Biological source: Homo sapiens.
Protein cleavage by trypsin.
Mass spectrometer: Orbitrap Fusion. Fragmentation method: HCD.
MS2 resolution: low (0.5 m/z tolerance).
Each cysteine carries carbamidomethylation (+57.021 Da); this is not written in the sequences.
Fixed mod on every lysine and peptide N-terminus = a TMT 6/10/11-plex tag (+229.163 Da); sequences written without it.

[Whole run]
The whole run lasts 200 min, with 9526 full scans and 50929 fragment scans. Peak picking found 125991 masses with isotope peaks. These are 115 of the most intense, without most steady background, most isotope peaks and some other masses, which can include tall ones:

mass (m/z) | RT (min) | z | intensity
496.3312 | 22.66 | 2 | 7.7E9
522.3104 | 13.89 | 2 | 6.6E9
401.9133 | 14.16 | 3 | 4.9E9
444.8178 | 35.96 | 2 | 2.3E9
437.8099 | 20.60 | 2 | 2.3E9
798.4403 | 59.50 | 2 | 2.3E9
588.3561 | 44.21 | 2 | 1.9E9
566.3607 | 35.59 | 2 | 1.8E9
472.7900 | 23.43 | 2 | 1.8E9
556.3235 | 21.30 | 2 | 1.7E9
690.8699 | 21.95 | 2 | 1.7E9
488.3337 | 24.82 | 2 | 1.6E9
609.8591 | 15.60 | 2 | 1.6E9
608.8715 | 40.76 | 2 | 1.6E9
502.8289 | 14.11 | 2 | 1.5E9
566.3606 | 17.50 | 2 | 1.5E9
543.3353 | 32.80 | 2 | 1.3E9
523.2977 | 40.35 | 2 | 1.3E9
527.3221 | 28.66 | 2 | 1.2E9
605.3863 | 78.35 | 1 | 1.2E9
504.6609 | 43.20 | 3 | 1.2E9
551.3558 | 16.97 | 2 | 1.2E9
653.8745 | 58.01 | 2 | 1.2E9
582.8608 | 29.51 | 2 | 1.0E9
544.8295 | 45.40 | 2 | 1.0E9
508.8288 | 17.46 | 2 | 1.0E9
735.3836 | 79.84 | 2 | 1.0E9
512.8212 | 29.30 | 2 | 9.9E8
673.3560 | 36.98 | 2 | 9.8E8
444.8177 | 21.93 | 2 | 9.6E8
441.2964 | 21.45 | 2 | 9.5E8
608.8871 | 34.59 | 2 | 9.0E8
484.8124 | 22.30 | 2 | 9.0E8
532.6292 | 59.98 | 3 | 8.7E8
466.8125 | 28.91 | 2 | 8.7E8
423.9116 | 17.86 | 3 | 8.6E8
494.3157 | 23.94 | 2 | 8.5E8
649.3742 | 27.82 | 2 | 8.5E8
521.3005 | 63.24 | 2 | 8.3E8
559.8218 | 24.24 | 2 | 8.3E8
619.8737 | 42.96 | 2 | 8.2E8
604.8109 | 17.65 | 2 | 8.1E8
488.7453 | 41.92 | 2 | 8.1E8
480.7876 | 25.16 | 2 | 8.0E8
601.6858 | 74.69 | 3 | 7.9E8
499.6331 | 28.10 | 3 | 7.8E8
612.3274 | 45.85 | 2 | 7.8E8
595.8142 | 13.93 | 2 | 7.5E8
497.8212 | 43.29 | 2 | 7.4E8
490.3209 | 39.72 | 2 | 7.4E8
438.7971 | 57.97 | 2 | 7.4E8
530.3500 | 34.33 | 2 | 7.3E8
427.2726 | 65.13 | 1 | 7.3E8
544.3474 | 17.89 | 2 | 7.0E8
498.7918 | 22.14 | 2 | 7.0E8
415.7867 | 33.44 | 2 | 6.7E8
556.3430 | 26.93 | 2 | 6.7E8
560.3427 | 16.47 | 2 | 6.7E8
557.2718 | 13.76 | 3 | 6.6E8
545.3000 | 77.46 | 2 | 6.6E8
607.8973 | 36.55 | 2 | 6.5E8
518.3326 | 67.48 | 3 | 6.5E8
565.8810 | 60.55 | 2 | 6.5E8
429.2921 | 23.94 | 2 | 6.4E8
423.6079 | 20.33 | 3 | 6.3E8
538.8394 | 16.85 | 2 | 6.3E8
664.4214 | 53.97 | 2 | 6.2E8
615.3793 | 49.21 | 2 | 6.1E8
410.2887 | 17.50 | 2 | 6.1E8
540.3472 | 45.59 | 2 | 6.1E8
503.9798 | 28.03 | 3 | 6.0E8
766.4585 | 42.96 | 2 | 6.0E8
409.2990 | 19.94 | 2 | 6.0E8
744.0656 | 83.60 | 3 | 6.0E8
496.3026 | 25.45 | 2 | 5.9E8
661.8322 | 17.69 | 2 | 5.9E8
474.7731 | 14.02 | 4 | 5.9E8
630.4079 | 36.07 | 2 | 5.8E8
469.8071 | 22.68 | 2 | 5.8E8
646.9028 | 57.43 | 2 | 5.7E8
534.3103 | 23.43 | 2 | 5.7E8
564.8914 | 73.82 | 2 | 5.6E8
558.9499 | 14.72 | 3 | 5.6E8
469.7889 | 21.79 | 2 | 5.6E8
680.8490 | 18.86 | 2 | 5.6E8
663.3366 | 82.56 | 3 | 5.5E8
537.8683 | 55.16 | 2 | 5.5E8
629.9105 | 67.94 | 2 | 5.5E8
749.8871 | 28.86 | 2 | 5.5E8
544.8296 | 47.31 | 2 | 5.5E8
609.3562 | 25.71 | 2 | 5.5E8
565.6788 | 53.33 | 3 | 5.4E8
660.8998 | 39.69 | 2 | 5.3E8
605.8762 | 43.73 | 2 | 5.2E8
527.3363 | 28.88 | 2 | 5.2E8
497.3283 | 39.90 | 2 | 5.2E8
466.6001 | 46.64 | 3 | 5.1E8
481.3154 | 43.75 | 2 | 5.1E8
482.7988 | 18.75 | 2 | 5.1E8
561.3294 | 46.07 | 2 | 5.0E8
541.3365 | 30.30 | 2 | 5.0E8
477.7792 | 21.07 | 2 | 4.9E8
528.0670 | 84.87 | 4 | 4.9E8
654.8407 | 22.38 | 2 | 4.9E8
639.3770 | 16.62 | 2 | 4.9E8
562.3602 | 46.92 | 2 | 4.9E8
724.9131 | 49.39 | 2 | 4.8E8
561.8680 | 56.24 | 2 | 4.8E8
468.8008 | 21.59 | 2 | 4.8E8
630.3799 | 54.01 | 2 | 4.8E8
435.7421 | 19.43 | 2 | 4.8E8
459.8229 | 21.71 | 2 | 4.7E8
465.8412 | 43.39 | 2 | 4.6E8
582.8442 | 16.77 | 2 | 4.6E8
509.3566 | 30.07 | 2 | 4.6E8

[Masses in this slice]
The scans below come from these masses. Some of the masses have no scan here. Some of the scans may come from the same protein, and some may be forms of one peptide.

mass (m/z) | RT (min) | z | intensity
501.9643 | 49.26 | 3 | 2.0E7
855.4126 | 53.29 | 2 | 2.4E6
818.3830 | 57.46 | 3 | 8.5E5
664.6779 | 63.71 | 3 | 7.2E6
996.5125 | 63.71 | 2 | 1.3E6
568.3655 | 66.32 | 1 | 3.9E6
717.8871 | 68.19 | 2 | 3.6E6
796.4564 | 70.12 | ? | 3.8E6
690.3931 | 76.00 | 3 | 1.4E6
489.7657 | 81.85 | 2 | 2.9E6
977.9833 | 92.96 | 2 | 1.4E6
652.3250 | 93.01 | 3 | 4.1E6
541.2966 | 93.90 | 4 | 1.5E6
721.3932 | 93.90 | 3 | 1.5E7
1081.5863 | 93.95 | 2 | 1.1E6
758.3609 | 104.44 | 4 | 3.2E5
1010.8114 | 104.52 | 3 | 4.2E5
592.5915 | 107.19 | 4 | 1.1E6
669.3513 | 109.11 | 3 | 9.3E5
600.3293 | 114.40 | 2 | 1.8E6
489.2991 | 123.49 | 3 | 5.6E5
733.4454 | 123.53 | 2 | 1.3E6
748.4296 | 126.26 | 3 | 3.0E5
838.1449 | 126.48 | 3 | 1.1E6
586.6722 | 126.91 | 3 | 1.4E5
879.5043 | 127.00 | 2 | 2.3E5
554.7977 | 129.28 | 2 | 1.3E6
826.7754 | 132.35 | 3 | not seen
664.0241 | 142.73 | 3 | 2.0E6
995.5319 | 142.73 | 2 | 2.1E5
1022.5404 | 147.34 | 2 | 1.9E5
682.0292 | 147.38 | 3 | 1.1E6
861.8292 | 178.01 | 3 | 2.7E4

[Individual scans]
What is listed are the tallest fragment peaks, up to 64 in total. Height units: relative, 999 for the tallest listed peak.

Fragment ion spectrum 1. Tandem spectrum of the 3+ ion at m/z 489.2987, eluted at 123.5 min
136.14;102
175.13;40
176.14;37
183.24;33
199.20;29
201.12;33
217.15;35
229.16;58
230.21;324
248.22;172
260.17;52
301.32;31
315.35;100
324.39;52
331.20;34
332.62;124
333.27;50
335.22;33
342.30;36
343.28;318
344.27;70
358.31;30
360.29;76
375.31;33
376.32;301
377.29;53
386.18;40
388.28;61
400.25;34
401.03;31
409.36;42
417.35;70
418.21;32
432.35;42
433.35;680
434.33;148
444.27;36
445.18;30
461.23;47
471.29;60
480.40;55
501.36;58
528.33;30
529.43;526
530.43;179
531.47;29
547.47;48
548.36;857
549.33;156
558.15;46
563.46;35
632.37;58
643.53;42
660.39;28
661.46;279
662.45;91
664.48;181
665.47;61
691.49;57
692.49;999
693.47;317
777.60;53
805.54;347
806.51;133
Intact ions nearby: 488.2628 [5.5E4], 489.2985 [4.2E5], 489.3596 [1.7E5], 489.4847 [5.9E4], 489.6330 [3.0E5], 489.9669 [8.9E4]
Best hit: IWYLLDGK (high, 99%)
From: Large ribosomal subunit protein uL13m (MRPL13, Q9BYD1)
Annotated peaks: y1 +K = 376.32, y2 +G = 433.35, y3 +D = 548.36, y4 +L = 661.46, b1 +I = 343.28, b2 +W = 529.43, b3 +Y = 692.49, b4 +L = 805.54, y1-18 = 358.31, a1 = 315.35, a2 = 501.36, a3 = 664.48, immonium Y = 136.14, y1 13C = 377.29, y2 13C = 434.33, b2 13C = 530.43, y3 13C = 549.33, y4 13C = 662.45, b3 13C = 693.47, b4 13C = 806.51

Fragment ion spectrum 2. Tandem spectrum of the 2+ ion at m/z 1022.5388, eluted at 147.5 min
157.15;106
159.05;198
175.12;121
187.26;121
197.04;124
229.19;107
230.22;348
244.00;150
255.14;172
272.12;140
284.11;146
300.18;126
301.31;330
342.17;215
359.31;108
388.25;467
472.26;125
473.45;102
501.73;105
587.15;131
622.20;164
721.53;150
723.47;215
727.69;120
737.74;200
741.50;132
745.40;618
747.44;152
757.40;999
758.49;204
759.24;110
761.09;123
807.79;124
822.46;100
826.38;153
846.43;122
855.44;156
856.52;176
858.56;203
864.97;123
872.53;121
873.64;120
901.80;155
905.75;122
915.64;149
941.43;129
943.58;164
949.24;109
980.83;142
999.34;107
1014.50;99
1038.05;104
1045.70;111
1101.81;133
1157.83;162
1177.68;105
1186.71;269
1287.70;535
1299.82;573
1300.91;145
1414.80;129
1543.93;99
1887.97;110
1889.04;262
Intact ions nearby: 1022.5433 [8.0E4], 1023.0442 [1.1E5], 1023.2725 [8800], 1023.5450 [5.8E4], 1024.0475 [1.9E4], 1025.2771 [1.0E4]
Best hit: ASLEDLGWADWVLSPR (high, 99%)
From: Growth/differentiation factor 15 (GDF15, Q99988)
Annotated peaks: y1 +R = 175.12, y2 +P = 272.12, y3 +S = 359.31, y6 +WVL = 757.40, y7 +D = 872.53, y8 +A = 943.58, y10 +GW = 1186.71, y11 +L = 1299.82, y12 +D = 1414.80, y13 +E = 1543.93, b1 +A = 301.31, b2 +S = 388.25, b5 +LED = 745.40, b6 +L = 858.56, b7 +G = 915.64, b10 +WAD = 1287.70, y1-18 = 157.15, y2-17 = 255.14, y3-17 = 342.17, y7-17 = 855.44, y4 or y8^2 = 472.26, immonium W = 159.05, y6 13C = 758.49, y11 13C = 1300.91

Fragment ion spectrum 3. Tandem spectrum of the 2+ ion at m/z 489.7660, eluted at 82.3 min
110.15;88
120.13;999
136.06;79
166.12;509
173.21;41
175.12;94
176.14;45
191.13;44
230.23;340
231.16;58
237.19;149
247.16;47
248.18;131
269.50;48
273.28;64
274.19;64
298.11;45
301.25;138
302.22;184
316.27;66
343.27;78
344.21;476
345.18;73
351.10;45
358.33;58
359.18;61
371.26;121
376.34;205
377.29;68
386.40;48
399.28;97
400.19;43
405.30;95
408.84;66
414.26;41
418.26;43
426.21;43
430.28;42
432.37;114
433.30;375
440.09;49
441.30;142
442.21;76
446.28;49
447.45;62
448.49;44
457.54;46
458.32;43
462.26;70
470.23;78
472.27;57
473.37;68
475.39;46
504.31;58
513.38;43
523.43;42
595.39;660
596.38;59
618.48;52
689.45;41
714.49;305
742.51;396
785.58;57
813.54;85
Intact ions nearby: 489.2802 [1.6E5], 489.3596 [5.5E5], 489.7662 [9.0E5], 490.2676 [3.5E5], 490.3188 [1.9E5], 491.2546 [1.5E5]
Best hit: NPPGFAF (fairly high, 95%)
From: Serine/arginine-rich splicing factor 3 (SRSF3, P84103) (or a close relative)
Annotated peaks: y1 +F = 166.12, y2 +A = 237.19, b1 +N = 344.21, b4 +PPG = 595.39, b5 +F = 742.51, b6 +A = 813.54, a1 = 316.27, y4 or b2 = 441.30, immonium F = 120.13, b4 13C = 596.38

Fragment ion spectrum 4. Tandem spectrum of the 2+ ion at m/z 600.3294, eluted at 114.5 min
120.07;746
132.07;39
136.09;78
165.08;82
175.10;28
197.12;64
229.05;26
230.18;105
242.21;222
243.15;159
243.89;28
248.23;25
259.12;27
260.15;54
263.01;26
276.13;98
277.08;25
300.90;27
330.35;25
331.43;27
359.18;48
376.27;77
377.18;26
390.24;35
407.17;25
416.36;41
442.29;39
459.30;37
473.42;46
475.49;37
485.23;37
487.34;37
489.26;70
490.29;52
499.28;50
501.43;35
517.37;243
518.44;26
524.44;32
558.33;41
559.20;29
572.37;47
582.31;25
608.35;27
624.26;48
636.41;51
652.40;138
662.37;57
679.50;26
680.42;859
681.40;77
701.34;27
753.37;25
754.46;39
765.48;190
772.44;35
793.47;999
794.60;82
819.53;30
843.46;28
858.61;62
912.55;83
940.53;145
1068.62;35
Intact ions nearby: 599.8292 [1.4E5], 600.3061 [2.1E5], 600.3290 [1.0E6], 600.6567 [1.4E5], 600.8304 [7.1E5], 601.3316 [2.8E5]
Best hit: EGTYLFQL (high, 99%)
From: Kunitz-type protease inhibitor 1 (SPINT1, O43278)
Annotated peaks: y1 +L = 132.07, y2 +Q = 260.15, y3 +F = 407.17, b1 +E = 359.18, b2 +G = 416.36, b3 +T = 517.37, b4 +Y = 680.42, b5 +L = 793.47, b6 +F = 940.53, b7 +Q = 1068.62, y2-18 = 242.21, y3-17 = 390.24, b3-18 = 499.28, b4-18 = 662.37, a3 = 489.26, a4 = 652.40, a5 = 765.48, a6 = 912.55, immonium F = 120.07, immonium Y = 136.09, b3 13C = 518.44, b4 13C = 681.40, b5 13C = 794.60

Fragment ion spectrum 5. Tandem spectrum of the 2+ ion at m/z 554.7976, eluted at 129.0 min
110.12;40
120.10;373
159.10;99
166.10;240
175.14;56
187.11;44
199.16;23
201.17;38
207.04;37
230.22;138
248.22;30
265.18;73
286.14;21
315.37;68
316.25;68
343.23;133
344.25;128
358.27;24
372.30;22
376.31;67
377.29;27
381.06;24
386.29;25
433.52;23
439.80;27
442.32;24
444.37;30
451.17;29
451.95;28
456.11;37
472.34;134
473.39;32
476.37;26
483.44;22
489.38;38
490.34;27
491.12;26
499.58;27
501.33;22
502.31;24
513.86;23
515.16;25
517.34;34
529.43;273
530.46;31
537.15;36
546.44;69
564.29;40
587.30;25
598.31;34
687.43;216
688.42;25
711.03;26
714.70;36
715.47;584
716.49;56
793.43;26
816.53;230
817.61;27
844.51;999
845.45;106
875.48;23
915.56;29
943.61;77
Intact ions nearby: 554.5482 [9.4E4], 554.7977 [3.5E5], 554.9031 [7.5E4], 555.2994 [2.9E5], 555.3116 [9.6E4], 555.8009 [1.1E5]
Best hit: LEGWEVF (high, 99%)
From: NADH dehydrogenase [ubiquinone] 1 alpha subcomplex subunit 11 (NDUFA11, Q86Y39)
Annotated peaks: y1 +F = 166.10, y2 +V = 265.18, b1 +L = 343.23, b2 +E = 472.34, b3 +G = 529.43, b4 +W = 715.47, b5 +E = 844.51, b6 +V = 943.61, y3-18 = 376.31, a1 = 315.37, a2 = 444.37, a3 = 501.33, a4 = 687.43, a5 = 816.53, a6 = 915.56, immonium F = 120.10, immonium W = 159.10, b2 13C = 473.39, b3 13C = 530.46, b4 13C = 716.49, b5 13C = 845.45

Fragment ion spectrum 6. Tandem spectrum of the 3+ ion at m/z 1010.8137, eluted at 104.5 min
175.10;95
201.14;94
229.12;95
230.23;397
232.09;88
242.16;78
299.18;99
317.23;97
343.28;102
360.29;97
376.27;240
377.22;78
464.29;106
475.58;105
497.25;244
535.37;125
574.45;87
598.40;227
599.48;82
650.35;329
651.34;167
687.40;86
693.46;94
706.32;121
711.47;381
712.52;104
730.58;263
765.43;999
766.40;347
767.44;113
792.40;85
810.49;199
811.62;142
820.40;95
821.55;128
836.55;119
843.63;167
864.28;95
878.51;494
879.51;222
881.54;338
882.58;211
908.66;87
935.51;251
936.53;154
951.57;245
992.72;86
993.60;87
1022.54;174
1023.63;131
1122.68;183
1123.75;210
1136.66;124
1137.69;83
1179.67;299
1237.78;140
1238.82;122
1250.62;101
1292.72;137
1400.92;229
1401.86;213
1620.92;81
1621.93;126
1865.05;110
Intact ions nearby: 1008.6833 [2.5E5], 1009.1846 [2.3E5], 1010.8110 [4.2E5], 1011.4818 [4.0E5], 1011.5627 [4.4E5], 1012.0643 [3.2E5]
Best hit: SFADDIGSNNCGYYDLQAVLTHQGR (high, 99%)
From: Ubiquitin carboxyl-terminal hydrolase 14 (USP14, P54578)
Annotated peaks: y1 +R = 175.10, y2 +G = 232.09, y3 +Q = 360.29, y4 +H = 497.25, y5 +T = 598.40, y6 +L = 711.47, y7 +V = 810.49, y8 +A = 881.54, y10 +LQ = 1122.68, y11 +D = 1237.78, y14 +GYY = 1620.92, b1 +S = 317.23, b2 +F = 464.29, b3 +A = 535.37, b4 +D = 650.35, b5 +D = 765.43, b6 +I = 878.51, b7 +G = 935.51, b8 +S = 1022.54, b9 +N = 1136.66, b10 +N = 1250.62, y3-17 = 343.28, y6-18 = 693.46, y7-18 = 792.40, y5 13C = 599.48, b4 13C = 651.34, y6 13C = 712.52, b5 13C = 766.40, b6 13C = 879.51, y8 13C = 882.58, b7 13C = 936.53, b8 13C = 1023.63, b9 13C = 1137.69, y11 13C = 1238.82

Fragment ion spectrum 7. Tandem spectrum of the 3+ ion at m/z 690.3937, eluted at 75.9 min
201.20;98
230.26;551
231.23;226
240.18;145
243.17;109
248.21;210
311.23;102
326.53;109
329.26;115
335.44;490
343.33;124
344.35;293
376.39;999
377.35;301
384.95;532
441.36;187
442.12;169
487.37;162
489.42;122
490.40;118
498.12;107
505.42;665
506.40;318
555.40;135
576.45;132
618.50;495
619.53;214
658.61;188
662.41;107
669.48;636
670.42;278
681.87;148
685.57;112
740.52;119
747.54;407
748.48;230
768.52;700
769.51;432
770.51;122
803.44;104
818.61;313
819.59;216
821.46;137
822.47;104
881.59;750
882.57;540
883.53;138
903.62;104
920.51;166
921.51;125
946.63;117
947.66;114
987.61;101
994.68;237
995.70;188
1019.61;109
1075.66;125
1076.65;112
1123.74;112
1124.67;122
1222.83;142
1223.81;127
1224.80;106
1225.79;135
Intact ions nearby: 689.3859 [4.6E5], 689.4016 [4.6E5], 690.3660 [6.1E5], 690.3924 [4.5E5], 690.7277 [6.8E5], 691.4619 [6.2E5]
Best hit: NPNNVLIEQAELEK (high, 99%)
From: Glutamate-rich protein 1 (ERICH1, Q86X53)
Annotated peaks: y1 +K = 376.39, y2 +E = 505.42, y3 +L = 618.50, y4 +E = 747.54, y5 +A = 818.61, y6 +Q = 946.63, y7 +E = 1075.66, b1 +N = 344.35, b2 +P = 441.36, b3 +N = 555.40, b4 +N = 669.48, b4^2 = 335.44, b5 +V = 768.52, b5^2 = 384.95, b6 +L = 881.59, b7 +I = 994.68, b7^2 = 498.12, b8 +E = 1123.74, y2-18 = 487.37, a5 = 740.52, y1 13C = 377.35, y3 13C = 619.53, b4 13C = 670.42, y4 13C = 748.48, b5 13C = 769.51, b6 13C = 882.57, b7 13C = 995.70

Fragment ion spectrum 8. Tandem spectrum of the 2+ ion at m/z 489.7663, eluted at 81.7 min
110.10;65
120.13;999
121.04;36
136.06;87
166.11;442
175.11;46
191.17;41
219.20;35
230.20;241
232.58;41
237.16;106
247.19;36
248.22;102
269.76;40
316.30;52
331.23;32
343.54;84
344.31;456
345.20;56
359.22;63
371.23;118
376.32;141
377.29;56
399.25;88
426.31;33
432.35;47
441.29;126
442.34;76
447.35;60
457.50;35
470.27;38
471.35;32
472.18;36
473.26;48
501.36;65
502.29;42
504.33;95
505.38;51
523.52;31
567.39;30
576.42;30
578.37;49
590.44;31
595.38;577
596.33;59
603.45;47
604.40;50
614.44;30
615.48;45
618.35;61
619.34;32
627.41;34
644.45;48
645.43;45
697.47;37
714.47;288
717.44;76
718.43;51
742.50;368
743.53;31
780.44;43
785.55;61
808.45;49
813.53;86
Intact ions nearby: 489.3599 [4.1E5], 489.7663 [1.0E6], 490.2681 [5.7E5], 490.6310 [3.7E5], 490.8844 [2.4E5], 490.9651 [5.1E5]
The same precursor as scan 3. Recurring here: that scan's b1, b4, b5, b6, y1 and y2.
Best hit: NPPGFAF (fairly high, 95%)
From: Serine/arginine-rich splicing factor 3 (SRSF3, P84103) (or a close relative)
Annotated peaks: y1 +F = 166.11, y2 +A = 237.16, b1 +N = 344.31, b4 +PPG = 595.38, b5 +F = 742.50, b6 +A = 813.53, y2-18 = 219.20, b4-17 = 578.37, a1 = 316.30, a4 = 567.39, a5 = 714.47, a6 = 785.55, y4 or b2 = 441.29, immonium F = 120.13, b4 13C = 596.33, b5 13C = 743.53

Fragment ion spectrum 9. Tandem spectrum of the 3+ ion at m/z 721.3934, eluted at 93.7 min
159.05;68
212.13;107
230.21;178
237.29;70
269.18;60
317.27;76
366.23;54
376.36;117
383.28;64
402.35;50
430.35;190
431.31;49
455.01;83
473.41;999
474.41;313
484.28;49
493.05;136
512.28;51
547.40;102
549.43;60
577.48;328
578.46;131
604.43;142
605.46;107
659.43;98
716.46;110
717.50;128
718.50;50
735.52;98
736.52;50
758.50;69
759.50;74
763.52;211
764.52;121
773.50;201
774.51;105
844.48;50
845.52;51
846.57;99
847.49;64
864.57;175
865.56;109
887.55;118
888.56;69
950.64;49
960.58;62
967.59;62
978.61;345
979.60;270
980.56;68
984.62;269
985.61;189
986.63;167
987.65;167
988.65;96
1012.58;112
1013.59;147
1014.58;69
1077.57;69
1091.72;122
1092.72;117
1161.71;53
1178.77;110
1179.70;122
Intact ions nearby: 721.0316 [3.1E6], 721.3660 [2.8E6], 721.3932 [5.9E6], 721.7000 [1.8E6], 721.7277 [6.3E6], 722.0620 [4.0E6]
Best hit: SIFWTNLSPNGGGEPK (high, 99%)
From: Superoxide dismutase [Mn], mitochondrial (SOD2, P04179)
Annotated peaks: y1 +K = 376.36, y2 +P = 473.41, y2^2 = 237.29, y4 +GE = 659.43, y5 +G = 716.46, y6 +G = 773.50, y7 +N = 887.55, y8 +P = 984.62, y8^2 = 493.05, b1 +S = 317.27, b2 +I = 430.35, b3 +F = 577.48, b4 +W = 763.52, b5 +T = 864.57, b6 +N = 978.61, b7 +L = 1091.72, b8 +S = 1178.77, b14^2 = 845.52, y8-17 = 967.59, b5-18 = 846.57, b6-18 = 960.58, b8-17 = 1161.71, a2 = 402.35, a3 = 549.43, a4 = 735.52, a6 = 950.64, b2 13C = 431.31, y2 13C = 474.41, b3 13C = 578.46, b4 13C = 764.52, y6 13C = 774.51, b5-18 13C = 847.49, b5 13C = 865.56, y7 13C = 888.56, b6 13C = 979.60, y8 13C = 985.61

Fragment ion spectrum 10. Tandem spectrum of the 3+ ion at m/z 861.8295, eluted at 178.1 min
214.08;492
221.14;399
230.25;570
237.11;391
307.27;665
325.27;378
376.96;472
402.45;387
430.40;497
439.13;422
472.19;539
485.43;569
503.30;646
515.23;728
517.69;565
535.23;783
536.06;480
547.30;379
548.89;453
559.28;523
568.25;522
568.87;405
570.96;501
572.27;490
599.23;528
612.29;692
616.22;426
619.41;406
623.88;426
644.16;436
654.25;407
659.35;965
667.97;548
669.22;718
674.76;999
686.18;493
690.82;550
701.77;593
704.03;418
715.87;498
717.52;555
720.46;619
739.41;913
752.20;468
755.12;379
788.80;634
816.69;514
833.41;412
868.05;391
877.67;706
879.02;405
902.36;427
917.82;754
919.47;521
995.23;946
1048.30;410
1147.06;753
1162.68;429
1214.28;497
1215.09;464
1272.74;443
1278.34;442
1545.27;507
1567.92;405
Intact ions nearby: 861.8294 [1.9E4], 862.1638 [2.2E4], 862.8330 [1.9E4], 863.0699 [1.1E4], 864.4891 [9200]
Best hit: no confident match

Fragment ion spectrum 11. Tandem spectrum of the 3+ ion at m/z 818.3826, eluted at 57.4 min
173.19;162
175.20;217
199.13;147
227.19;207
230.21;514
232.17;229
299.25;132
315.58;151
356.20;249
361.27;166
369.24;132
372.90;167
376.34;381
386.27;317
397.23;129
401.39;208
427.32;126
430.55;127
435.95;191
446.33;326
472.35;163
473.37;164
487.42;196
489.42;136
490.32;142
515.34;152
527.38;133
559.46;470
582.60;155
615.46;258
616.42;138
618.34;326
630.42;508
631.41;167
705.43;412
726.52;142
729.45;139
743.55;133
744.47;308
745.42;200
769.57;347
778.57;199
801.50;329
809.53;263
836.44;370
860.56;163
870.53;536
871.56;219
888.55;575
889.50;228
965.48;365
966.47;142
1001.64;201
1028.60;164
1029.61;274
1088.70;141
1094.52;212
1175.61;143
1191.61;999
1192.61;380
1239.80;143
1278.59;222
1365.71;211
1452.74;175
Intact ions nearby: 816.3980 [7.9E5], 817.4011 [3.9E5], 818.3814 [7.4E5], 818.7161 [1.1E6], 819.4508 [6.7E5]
Best hit: TDLANGSLSSSPEEMSGAEEGR (high, 99%)
From: DDB1- and CUL4-associated factor 8 (DCAF8, Q5TAQ9)
Annotated peaks: y1 +R = 175.20, y2 +G = 232.17, y3 +E = 361.27, y4 +E = 490.32, y6 +GA = 618.34, y7 +S = 705.43, y8 +M = 836.44, y9 +E = 965.48, y10 +E = 1094.52, y11 +P = 1191.61, y12 +S = 1278.59, y13 +S = 1365.71, y14 +S = 1452.74, b2 +TD = 446.33, b3 +L = 559.46, b4 +A = 630.42, b5 +N = 744.47, b5^2 = 372.90, b6 +G = 801.50, b7 +S = 888.55, b8 +L = 1001.64, b9 +S = 1088.70, b10 +S = 1175.61, b14^2 = 809.53, y4-18 = 472.35, y4-17 = 473.37, b5-18 = 726.52, b7-18 = 870.53, a7 = 860.56, b4 13C = 631.41, b7 13C = 889.50, y9 13C = 966.47, y11 13C = 1192.61

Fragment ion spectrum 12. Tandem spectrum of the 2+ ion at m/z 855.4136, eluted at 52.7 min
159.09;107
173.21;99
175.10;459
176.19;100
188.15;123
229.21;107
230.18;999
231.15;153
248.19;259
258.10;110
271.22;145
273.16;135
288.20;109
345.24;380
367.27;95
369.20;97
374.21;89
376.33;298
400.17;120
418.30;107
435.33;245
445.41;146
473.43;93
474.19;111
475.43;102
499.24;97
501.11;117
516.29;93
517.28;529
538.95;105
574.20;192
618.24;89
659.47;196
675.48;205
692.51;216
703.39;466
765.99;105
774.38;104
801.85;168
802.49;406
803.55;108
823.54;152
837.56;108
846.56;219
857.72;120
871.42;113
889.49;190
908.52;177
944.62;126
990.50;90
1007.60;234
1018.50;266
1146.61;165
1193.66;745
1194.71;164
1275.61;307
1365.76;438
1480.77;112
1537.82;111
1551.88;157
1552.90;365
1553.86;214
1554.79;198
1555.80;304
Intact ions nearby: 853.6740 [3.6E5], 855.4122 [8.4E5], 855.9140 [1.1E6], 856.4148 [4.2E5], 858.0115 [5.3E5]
Best hit: DGDGEVSEQEFLR (high, 99%)
From: Centrin-2 (CETN2, P41208)
Annotated peaks: y1 +R = 175.10, y2 +L = 288.20, y3 +F = 435.33, y5 +QE = 692.51, y7 +SE = 908.52, y8 +V = 1007.60, y10 +GE = 1193.66, y12 +GD = 1365.76, b1 +D = 345.24, b3 +GD = 517.28, b4 +G = 574.20, b5 +E = 703.39, b6 +V = 802.49, b7 +S = 889.49, b8 +E = 1018.50, b9 +Q = 1146.61, b10 +E = 1275.61, y2-17 = 271.22, y3-17 = 418.30, b3-18 = 499.24, b7-18 = 871.42, a2 = 374.21, a5 or y5-17 = 675.48, a8 or y8-17 = 990.50, precursor-18^2 = 846.56, b6 13C = 803.55, y10 13C = 1194.71

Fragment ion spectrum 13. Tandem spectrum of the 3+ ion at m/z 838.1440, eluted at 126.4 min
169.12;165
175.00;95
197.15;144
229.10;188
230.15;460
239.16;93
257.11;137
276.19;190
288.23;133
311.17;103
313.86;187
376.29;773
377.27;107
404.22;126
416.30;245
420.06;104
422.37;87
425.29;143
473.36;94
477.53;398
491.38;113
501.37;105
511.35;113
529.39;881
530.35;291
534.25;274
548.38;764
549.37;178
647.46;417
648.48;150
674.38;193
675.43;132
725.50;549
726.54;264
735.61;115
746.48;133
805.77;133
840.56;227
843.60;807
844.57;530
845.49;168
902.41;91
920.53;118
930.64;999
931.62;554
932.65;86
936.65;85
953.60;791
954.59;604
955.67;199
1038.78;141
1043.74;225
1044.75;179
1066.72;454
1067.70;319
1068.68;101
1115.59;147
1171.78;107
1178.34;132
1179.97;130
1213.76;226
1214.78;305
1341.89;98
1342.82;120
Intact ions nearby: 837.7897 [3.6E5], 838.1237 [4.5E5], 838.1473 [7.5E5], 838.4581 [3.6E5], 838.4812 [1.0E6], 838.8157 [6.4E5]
Best hit: EGLPVNNIFQQISPVVGDK (high, 99%)
From: Mediator of RNA polymerase II transcription subunit 16 (MED16, Q9Y2X0)
Annotated peaks: y1 +K = 376.29, y2 +D = 491.38, y3 +G = 548.38, y4 +V = 647.46, y5 +V = 746.48, y6 +P = 843.60, y6^2 = 422.37, y7 +S = 930.64, y8 +I = 1043.74, y9 +Q = 1171.78, b2 +EG = 416.30, b3 +L = 529.39, b4^2 +P = 313.86, b5 +V = 725.50, b7 +NN = 953.60, b7^2 = 477.53, b8 +I = 1066.72, b9 +F = 1213.76, b10 +Q = 1341.89, b11^2 +Q = 735.61, y2-18 = 473.36, b3-18 = 511.35, b7-17 = 936.65, a3 = 501.37, y1 13C = 377.27, y3 13C = 549.37, y4 13C = 648.48, b5 13C = 726.54, y6 13C = 844.57, y7 13C = 931.62, b7 13C = 954.59, y8 13C = 1044.75, b8 13C = 1067.70

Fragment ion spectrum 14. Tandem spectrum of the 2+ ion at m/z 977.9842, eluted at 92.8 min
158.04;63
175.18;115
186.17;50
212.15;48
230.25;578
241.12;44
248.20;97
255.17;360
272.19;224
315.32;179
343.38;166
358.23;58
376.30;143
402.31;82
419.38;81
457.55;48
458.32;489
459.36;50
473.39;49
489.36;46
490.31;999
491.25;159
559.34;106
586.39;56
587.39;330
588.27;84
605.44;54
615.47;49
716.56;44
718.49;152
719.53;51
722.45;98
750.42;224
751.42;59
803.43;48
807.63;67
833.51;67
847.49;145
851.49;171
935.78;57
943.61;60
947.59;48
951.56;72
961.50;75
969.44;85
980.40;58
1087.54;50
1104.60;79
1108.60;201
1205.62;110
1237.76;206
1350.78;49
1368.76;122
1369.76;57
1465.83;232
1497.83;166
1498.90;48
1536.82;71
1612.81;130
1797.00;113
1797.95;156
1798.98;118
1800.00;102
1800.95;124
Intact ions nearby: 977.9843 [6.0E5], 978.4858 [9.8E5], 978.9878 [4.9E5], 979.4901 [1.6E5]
Best hit: LDEYTQEEIDAFPR (high, 99%)
From: Large ribosomal subunit protein uL13m (MRPL13, Q9BYD1)
Annotated peaks: y1 +R = 175.18, y2 +P = 272.19, y3 +F = 419.38, y4 +A = 490.31, y5 +D = 605.44, y6 +I = 718.49, y7 +E = 847.49, y9 +QE = 1104.60, y10 +T = 1205.62, y11 +Y = 1368.76, y12 +E = 1497.83, y13 +D = 1612.81, b1 +L = 343.38, b2 +D = 458.32, b3 +E = 587.39, b4 +Y = 750.42, b5 +T = 851.49, b7 +QE = 1108.60, b8 +E = 1237.76, b10 +ID = 1465.83, b11 +A = 1536.82, y2-17 = 255.17, y3-17 = 402.31, y4-17 = 473.39, y9-17 = 1087.54, b5-18 = 833.51, b6-18 = 961.50, a1 = 315.32, a3 = 559.34, a4 = 722.45, a6 = 951.56, b2 13C = 459.36, y4 13C = 491.25, b3 13C = 588.27, y6 13C = 719.53, b4 13C = 751.42, y11 13C = 1369.76, y12 13C = 1498.90

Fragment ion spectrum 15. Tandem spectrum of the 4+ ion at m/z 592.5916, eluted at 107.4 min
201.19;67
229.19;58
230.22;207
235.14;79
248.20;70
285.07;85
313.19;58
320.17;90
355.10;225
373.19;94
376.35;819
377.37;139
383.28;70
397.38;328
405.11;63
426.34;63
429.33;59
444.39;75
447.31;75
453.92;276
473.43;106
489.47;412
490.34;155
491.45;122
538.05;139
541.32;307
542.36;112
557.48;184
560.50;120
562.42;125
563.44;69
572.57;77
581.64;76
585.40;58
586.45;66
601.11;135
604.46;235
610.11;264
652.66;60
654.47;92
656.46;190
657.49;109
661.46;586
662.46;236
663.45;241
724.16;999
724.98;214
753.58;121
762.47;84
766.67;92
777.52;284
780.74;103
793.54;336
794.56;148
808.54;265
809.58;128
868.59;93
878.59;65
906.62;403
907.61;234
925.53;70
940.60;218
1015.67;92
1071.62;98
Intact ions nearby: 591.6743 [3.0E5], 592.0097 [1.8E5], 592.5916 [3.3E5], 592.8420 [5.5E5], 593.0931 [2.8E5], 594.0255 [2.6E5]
Best hit: AGAVGAHLPASGLDIFGDLK (high, 99%)
From: Signal peptidase complex catalytic subunit SEC11C (SEC11C, Q9BY50)
Annotated peaks: y1 +K = 376.35, y2 +L = 489.47, y3 +D = 604.46, y4 +G = 661.46, y5 +F = 808.54, b3 +AGA = 429.33, b5 +VG = 585.40, b6 +A = 656.46, b7 +H = 793.54, b7^2 = 397.38, b8 +L = 906.62, b8^2 = 453.92, b10^2 +PA = 538.05, b11^2 +S = 581.64, b12^2 +G = 610.11, b14^2 +LD = 724.16, b15^2 +I = 780.74, y3-18 = 586.45, b11-18^2 = 572.57, b12-18^2 = 601.11, a8 = 878.59, y1 13C = 377.37, y2 13C = 490.34, y4 13C = 662.46, b7 13C = 794.56, y5 13C = 809.58, b8 13C = 907.61

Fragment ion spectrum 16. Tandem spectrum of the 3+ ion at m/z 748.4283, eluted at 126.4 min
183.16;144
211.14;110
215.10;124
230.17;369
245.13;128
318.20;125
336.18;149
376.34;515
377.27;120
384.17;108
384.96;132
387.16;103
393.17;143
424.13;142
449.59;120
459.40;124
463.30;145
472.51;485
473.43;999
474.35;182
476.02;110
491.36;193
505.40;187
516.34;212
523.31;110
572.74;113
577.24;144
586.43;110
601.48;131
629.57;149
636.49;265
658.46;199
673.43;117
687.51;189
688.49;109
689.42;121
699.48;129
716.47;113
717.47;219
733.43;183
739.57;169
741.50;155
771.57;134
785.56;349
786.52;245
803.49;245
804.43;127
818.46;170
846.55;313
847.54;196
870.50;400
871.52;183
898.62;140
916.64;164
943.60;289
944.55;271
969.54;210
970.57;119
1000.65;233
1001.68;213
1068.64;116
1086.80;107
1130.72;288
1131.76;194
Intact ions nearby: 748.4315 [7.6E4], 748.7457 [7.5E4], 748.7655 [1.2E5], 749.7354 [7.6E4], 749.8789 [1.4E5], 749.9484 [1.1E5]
Best hit: SAAGLSSLVDLGPPLMEK (high, 99%)
From: Sickle tail protein homolog (KIAA1217, Q5T5P2)
Annotated peaks: y1 +K = 376.34, y2 +E = 505.40, y3 +M = 636.49, y5 +PL = 846.55, y6 +P = 943.60, y6^2 = 472.51, y7 +G = 1000.65, b3 +SAA = 459.40, b3^2 = 230.17, b4 +G = 516.34, b5 +L = 629.57, b6 +S = 716.47, b7 +S = 803.49, b8 +L = 916.64, b10 +VD = 1130.72, b13^2 +LGP = 699.48, b7-18 = 785.56, b8-18 = 898.62, a5 = 601.48, y1 13C = 377.27, b7 13C = 804.43, y5 13C = 847.54, b10 13C = 1131.76

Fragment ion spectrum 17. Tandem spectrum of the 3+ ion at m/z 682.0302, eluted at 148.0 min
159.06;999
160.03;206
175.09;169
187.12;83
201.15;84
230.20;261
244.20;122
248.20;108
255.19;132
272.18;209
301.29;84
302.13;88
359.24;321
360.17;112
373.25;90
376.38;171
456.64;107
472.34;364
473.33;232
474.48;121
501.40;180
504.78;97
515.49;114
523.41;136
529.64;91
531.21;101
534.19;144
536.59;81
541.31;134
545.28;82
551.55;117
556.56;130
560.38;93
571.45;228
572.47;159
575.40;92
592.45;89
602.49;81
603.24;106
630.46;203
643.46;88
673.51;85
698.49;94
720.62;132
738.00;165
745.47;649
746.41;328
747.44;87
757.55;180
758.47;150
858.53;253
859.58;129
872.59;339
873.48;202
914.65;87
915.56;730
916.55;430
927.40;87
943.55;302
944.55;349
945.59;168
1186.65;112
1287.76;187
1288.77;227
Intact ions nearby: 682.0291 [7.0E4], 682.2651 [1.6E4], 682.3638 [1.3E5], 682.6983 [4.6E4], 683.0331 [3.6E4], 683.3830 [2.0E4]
The same neutral mass as scan 2, at another charge. Recurring here: that scan's b7, b10, y1, y2, y3, y6, y8 and y10.
Best hit: ASLEDLGWADWVLSPR (high, 99%)
From: Growth/differentiation factor 15 (GDF15, Q99988)
Annotated peaks: y1 +R = 175.09, y2 +P = 272.18, y3 +S = 359.24, y4 +L = 472.34, y5 +V = 571.45, y6 +W = 757.55, y8 +AD = 943.55, y10 +GW = 1186.65, b1 +A = 301.29, b3 +SL = 501.40, b4 +E = 630.46, b5 +D = 745.47, b6 +L = 858.53, b7 +G = 915.56, b8^2 +W = 551.55, b10 +AD = 1287.76, y2-17 = 255.19, y7 or y15^2 = 872.59, immonium W = 159.06, y3 13C = 360.17, b5 13C = 746.41, b6 13C = 859.58, b7 13C = 916.55

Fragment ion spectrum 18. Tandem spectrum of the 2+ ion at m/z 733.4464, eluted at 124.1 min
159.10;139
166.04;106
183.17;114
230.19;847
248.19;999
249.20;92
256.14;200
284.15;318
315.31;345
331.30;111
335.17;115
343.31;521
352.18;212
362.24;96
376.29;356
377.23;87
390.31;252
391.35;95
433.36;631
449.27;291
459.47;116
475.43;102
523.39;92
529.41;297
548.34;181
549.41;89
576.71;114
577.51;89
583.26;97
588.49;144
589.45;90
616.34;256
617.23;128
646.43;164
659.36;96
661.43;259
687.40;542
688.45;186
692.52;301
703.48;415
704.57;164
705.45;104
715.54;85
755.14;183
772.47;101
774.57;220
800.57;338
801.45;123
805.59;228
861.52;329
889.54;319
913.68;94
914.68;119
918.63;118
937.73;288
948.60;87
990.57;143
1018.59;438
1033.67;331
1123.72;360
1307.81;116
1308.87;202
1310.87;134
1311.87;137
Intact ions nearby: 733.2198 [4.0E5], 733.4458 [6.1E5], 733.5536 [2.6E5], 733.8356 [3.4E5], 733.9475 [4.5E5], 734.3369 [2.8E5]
The same neutral mass as scan 1, at another charge. Recurring here: scan 1's b1, b2, b3, b4, y1, y2, y3 and y4.
Best hit: IWYLLDGK (high, 99%)
From: Large ribosomal subunit protein uL13m (MRPL13, Q9BYD1)
Annotated peaks: y1 +K = 376.29, y2 +G = 433.36, y3 +D = 548.34, y4 +L = 661.43, y4^2 = 331.30, y5 +L = 774.57, y6 +Y = 937.73, y7 +W = 1123.72, b1 +I = 343.31, b2 +W = 529.41, b3 +Y = 692.52, b4 +L = 805.59, b5 +L = 918.63, b6 +D = 1033.67, a1 = 315.31, immonium W = 159.10, y1 13C = 377.23

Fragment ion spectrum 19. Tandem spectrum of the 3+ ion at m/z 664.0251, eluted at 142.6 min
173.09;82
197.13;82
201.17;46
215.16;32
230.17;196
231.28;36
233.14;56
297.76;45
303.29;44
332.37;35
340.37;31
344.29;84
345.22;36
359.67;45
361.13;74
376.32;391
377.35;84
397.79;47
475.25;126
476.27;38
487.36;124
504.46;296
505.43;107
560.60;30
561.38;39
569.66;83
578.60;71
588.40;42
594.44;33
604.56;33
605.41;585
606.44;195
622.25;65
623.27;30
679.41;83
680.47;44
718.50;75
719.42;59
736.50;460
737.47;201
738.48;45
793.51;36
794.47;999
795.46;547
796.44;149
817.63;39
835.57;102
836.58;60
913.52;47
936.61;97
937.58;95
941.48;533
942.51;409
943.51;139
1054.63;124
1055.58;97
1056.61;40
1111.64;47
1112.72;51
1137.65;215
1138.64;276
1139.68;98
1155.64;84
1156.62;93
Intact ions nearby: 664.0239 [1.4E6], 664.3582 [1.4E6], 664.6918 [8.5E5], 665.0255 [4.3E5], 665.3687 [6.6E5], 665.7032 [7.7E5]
Best hit: MNFGDFLTVMTQK (high, 99%)
From: Centrin-2 (CETN2, P41208)
Annotated peaks: y1 +K = 376.32, y2 +Q = 504.46, y3 +T = 605.41, y3^2 = 303.29, y4 +M = 736.50, y5 +V = 835.57, y6 +T = 936.61, b1 +M = 361.13, b2 +N = 475.25, b3 +F = 622.25, b4 +G = 679.41, b5 +D = 794.47, b6 +F = 941.48, b7 +L = 1054.63, b8 +T = 1155.64, b8^2 = 578.60, y2-17 = 487.36, y3-17 = 588.40, y4-18 = 718.50, y5-18 = 817.63, b8-18 = 1137.65, b8-17 = 1138.64, a3 = 594.44, y1 13C = 377.35, b2 13C = 476.27, y2 13C = 505.43, y3 13C = 606.44, b3 13C = 623.27, b4 13C = 680.47, y4 13C = 737.47, b5 13C = 795.46, y5 13C = 836.58, b6 13C = 942.51, b7 13C = 1055.58, b8-17 13C = 1139.68

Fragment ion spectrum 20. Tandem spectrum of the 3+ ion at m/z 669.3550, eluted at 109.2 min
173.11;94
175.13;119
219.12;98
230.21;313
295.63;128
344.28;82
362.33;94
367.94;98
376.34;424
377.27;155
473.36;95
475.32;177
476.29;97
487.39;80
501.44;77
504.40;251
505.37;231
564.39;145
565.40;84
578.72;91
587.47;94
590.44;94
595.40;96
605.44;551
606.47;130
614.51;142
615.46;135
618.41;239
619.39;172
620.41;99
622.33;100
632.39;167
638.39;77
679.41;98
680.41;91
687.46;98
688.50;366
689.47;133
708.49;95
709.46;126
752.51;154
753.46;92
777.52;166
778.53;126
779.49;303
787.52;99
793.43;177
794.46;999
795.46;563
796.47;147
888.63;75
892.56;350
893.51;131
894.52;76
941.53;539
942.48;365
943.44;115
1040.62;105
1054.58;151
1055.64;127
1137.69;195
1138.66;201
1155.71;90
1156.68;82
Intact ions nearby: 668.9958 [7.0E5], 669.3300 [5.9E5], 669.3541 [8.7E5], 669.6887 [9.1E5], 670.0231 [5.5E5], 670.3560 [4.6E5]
Against scan 19, the neutral mass is about 15.99 Da heavier. Shared peaks include that scan's b4, b5, b6, b7, b8, y1, y2 and y3. Shifted by that mass: that scan's y4 to 752.51.
Best hit: MNFGDFLTVM[Oxidation]TQK (high, 99%)
From: Centrin-2 (CETN2, P41208)
Annotated peaks: y1 +K = 376.34, y2 +Q = 504.40, y3 +T = 605.44, y4 +M[Oxidation] = 752.51, b2 +MN = 475.32, b3 +F = 622.33, b4 +G = 679.41, b5 +D = 794.46, b6 +F = 941.53, b7 +L = 1054.58, b8 +T = 1155.71, y2-17 = 487.39, y3-18 = 587.47, y1 13C = 377.27, y3 13C = 606.47, y4 13C = 753.46, b5 13C = 795.46, b6 13C = 942.48, b7 13C = 1055.64, b8 13C = 1156.68

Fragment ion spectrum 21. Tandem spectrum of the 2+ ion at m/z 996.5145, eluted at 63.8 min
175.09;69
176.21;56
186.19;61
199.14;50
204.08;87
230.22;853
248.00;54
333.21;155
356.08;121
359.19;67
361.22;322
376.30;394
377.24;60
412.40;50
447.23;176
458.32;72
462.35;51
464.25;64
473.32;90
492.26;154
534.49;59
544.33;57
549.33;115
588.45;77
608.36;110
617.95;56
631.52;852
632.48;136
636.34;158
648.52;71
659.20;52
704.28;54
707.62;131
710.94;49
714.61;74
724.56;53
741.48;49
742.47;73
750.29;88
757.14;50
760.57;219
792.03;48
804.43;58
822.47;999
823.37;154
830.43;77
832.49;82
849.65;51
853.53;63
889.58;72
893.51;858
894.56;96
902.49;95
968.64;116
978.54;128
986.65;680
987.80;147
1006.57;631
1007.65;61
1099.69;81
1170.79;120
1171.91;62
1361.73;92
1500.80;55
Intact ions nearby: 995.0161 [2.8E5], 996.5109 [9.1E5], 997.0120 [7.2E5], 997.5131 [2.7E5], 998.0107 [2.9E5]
Best hit: MMGSADALPEEPSAK (high, 99%)
From: Ubiquitin carboxyl-terminal hydrolase 14 (USP14, P54578)
Annotated peaks: y1 +K = 376.30, y3 +SA = 534.49, y4 +P = 631.52, y5 +E = 760.57, y6 +E = 889.58, y7 +P = 986.65, y8 +L = 1099.69, y9 +A = 1170.79, y13 = 1500.80, b1 +M = 361.22, b2 +M = 492.26, b3 +G = 549.33, b4 +S = 636.34, b5 +A = 707.62, b6 +D = 822.47, b7 +A = 893.51, b8 +L = 1006.57, b11 +PEE = 1361.73, y5-18 = 742.47, y7-18 = 968.64, b6-18 = 804.43, a1 = 333.21, a2 = 464.25, a4 = 608.36, a8 = 978.54, y1 13C = 377.24, y4 13C = 632.48, b6 13C = 823.37, b7 13C = 894.56, b8 13C = 1007.65, y9 13C = 1171.91

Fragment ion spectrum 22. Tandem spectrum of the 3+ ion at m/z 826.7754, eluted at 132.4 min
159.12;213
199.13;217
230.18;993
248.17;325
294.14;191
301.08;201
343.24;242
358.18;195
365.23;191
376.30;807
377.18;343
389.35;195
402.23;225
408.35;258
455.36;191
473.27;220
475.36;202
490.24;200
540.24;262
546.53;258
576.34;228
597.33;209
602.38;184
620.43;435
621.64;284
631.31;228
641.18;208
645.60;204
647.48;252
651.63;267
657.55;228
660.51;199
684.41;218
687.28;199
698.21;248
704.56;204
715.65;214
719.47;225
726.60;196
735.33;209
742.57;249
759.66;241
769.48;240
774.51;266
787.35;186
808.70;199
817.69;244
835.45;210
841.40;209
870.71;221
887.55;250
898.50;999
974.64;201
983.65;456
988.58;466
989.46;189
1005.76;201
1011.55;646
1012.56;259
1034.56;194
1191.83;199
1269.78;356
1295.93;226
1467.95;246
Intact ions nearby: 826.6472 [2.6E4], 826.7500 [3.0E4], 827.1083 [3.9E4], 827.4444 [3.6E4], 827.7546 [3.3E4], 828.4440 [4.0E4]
Best hit: FYGEDGLPTPALTQVEAAITR (high, 99%)
From: Neuferricin (CYB5D2, Q8WUJ1)
Annotated peaks: y3 +ITR = 389.35, y6 +EAA = 660.51, y8 +QV = 887.55, y9 +T = 988.58, y12 +PAL = 1269.78, y14 +PT = 1467.95, b2 +FY = 540.24, b3 +G = 597.33, b5 +ED = 841.40, b6 +G = 898.50, b7 +L = 1011.55, b16^2 = 974.64, y9 13C = 989.46, b7 13C = 1012.56

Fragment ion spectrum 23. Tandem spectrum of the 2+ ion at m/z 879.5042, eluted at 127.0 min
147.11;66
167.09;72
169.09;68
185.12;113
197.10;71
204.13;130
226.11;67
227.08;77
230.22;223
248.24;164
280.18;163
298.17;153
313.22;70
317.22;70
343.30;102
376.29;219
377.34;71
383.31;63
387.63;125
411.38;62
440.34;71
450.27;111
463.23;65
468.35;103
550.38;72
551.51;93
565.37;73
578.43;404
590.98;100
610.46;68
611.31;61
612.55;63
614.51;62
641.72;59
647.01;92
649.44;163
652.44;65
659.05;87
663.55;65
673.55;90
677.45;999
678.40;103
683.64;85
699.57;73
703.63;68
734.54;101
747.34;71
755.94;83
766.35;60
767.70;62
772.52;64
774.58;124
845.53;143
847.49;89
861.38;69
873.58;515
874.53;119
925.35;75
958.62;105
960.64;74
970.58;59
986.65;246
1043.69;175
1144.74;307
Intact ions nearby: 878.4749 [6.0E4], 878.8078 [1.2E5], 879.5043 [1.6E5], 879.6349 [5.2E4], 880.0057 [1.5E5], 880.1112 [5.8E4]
Best hit: GYQVPVLGTPSLLGQ (high, 99%)
From: E3 ubiquitin-protein ligase RBBP6 (RBBP6, Q7Z6E9)
Annotated peaks: y1 +Q = 147.11, y2 +G = 204.13, y3 +L = 317.22, y6 +PSL = 614.51, y8 +GT = 772.52, b2 +GY = 450.27, b3 +Q = 578.43, b4 +V = 677.45, b5 +P = 774.58, b6 +V = 873.58, b7 +L = 986.65, b8 +G = 1043.69, b9 +T = 1144.74, a3 = 550.38, a4 = 649.44, a6 = 845.53, a7 = 958.62, b4 13C = 678.40, b6 13C = 874.53

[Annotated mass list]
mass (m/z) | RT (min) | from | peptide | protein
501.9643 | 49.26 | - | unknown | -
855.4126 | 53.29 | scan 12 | DGDGEVSEQEFLR | CETN2
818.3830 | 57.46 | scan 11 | TDLANGSLSSSPEEMSGAEEGR | DCAF8
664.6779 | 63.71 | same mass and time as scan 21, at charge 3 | MMGSADALPEEPSAK | USP14
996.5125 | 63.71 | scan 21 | MMGSADALPEEPSAK | USP14
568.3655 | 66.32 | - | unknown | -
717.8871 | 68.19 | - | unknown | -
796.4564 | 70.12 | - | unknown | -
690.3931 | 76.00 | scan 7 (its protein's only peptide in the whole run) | NPNNVLIEQAELEK | ERICH1 (rests on one peptide)
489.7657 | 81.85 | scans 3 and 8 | NPPGFAF | SRSF3 (or a close relative)
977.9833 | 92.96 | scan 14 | LDEYTQEEIDAFPR | MRPL13
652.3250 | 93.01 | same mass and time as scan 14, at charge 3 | LDEYTQEEIDAFPR | MRPL13
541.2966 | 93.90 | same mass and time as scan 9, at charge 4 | SIFWTNLSPNGGGEPK | SOD2
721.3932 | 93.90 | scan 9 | SIFWTNLSPNGGGEPK | SOD2
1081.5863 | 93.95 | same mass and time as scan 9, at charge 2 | SIFWTNLSPNGGGEPK | SOD2
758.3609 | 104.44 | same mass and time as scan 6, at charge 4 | SFADDIGSNNCGYYDLQAVLTHQGR | USP14
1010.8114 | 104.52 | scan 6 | SFADDIGSNNCGYYDLQAVLTHQGR | USP14
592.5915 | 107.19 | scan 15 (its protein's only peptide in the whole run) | AGAVGAHLPASGLDIFGDLK | SEC11C (rests on one peptide)
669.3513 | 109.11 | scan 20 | MNFGDFLTVM[Oxidation]TQK | CETN2
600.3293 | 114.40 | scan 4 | EGTYLFQL | SPINT1
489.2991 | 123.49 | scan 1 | IWYLLDGK | MRPL13
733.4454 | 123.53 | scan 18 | IWYLLDGK | MRPL13
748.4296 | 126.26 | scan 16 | SAAGLSSLVDLGPPLMEK | KIAA1217
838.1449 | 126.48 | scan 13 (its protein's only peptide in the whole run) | EGLPVNNIFQQISPVVGDK | MED16 (rests on one peptide)
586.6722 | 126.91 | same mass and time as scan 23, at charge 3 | GYQVPVLGTPSLLGQ | RBBP6
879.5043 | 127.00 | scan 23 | GYQVPVLGTPSLLGQ | RBBP6
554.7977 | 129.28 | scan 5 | LEGWEVF | NDUFA11
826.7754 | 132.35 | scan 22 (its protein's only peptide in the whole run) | FYGEDGLPTPALTQVEAAITR | CYB5D2 (rests on one peptide)
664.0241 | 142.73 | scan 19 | MNFGDFLTVMTQK | CETN2
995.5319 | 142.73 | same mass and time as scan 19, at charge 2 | MNFGDFLTVMTQK | CETN2
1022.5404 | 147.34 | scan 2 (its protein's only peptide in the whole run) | ASLEDLGWADWVLSPR | GDF15 (rests on one peptide)
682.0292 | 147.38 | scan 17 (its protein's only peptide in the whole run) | ASLEDLGWADWVLSPR | GDF15 (rests on one peptide)
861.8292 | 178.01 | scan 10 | unknown | -

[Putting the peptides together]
- Scans 1, 14 and 18: 2 peptides of Large ribosomal subunit protein uL13m (MRPL13, Q9BYD1). These scans cover residues 17-24 and 155-168 of its 178 residues.
- Scans 6 and 21: 2 peptides of Ubiquitin carboxyl-terminal hydrolase 14 (USP14, P54578). These scans cover residues 71-85 and 405-429 of its 494 residues.
- Scans 12, 19 and 20: 2 peptides of Centrin-2 (CETN2, P41208). These scans cover residues 84-96 and 152-164 of its 172 residues.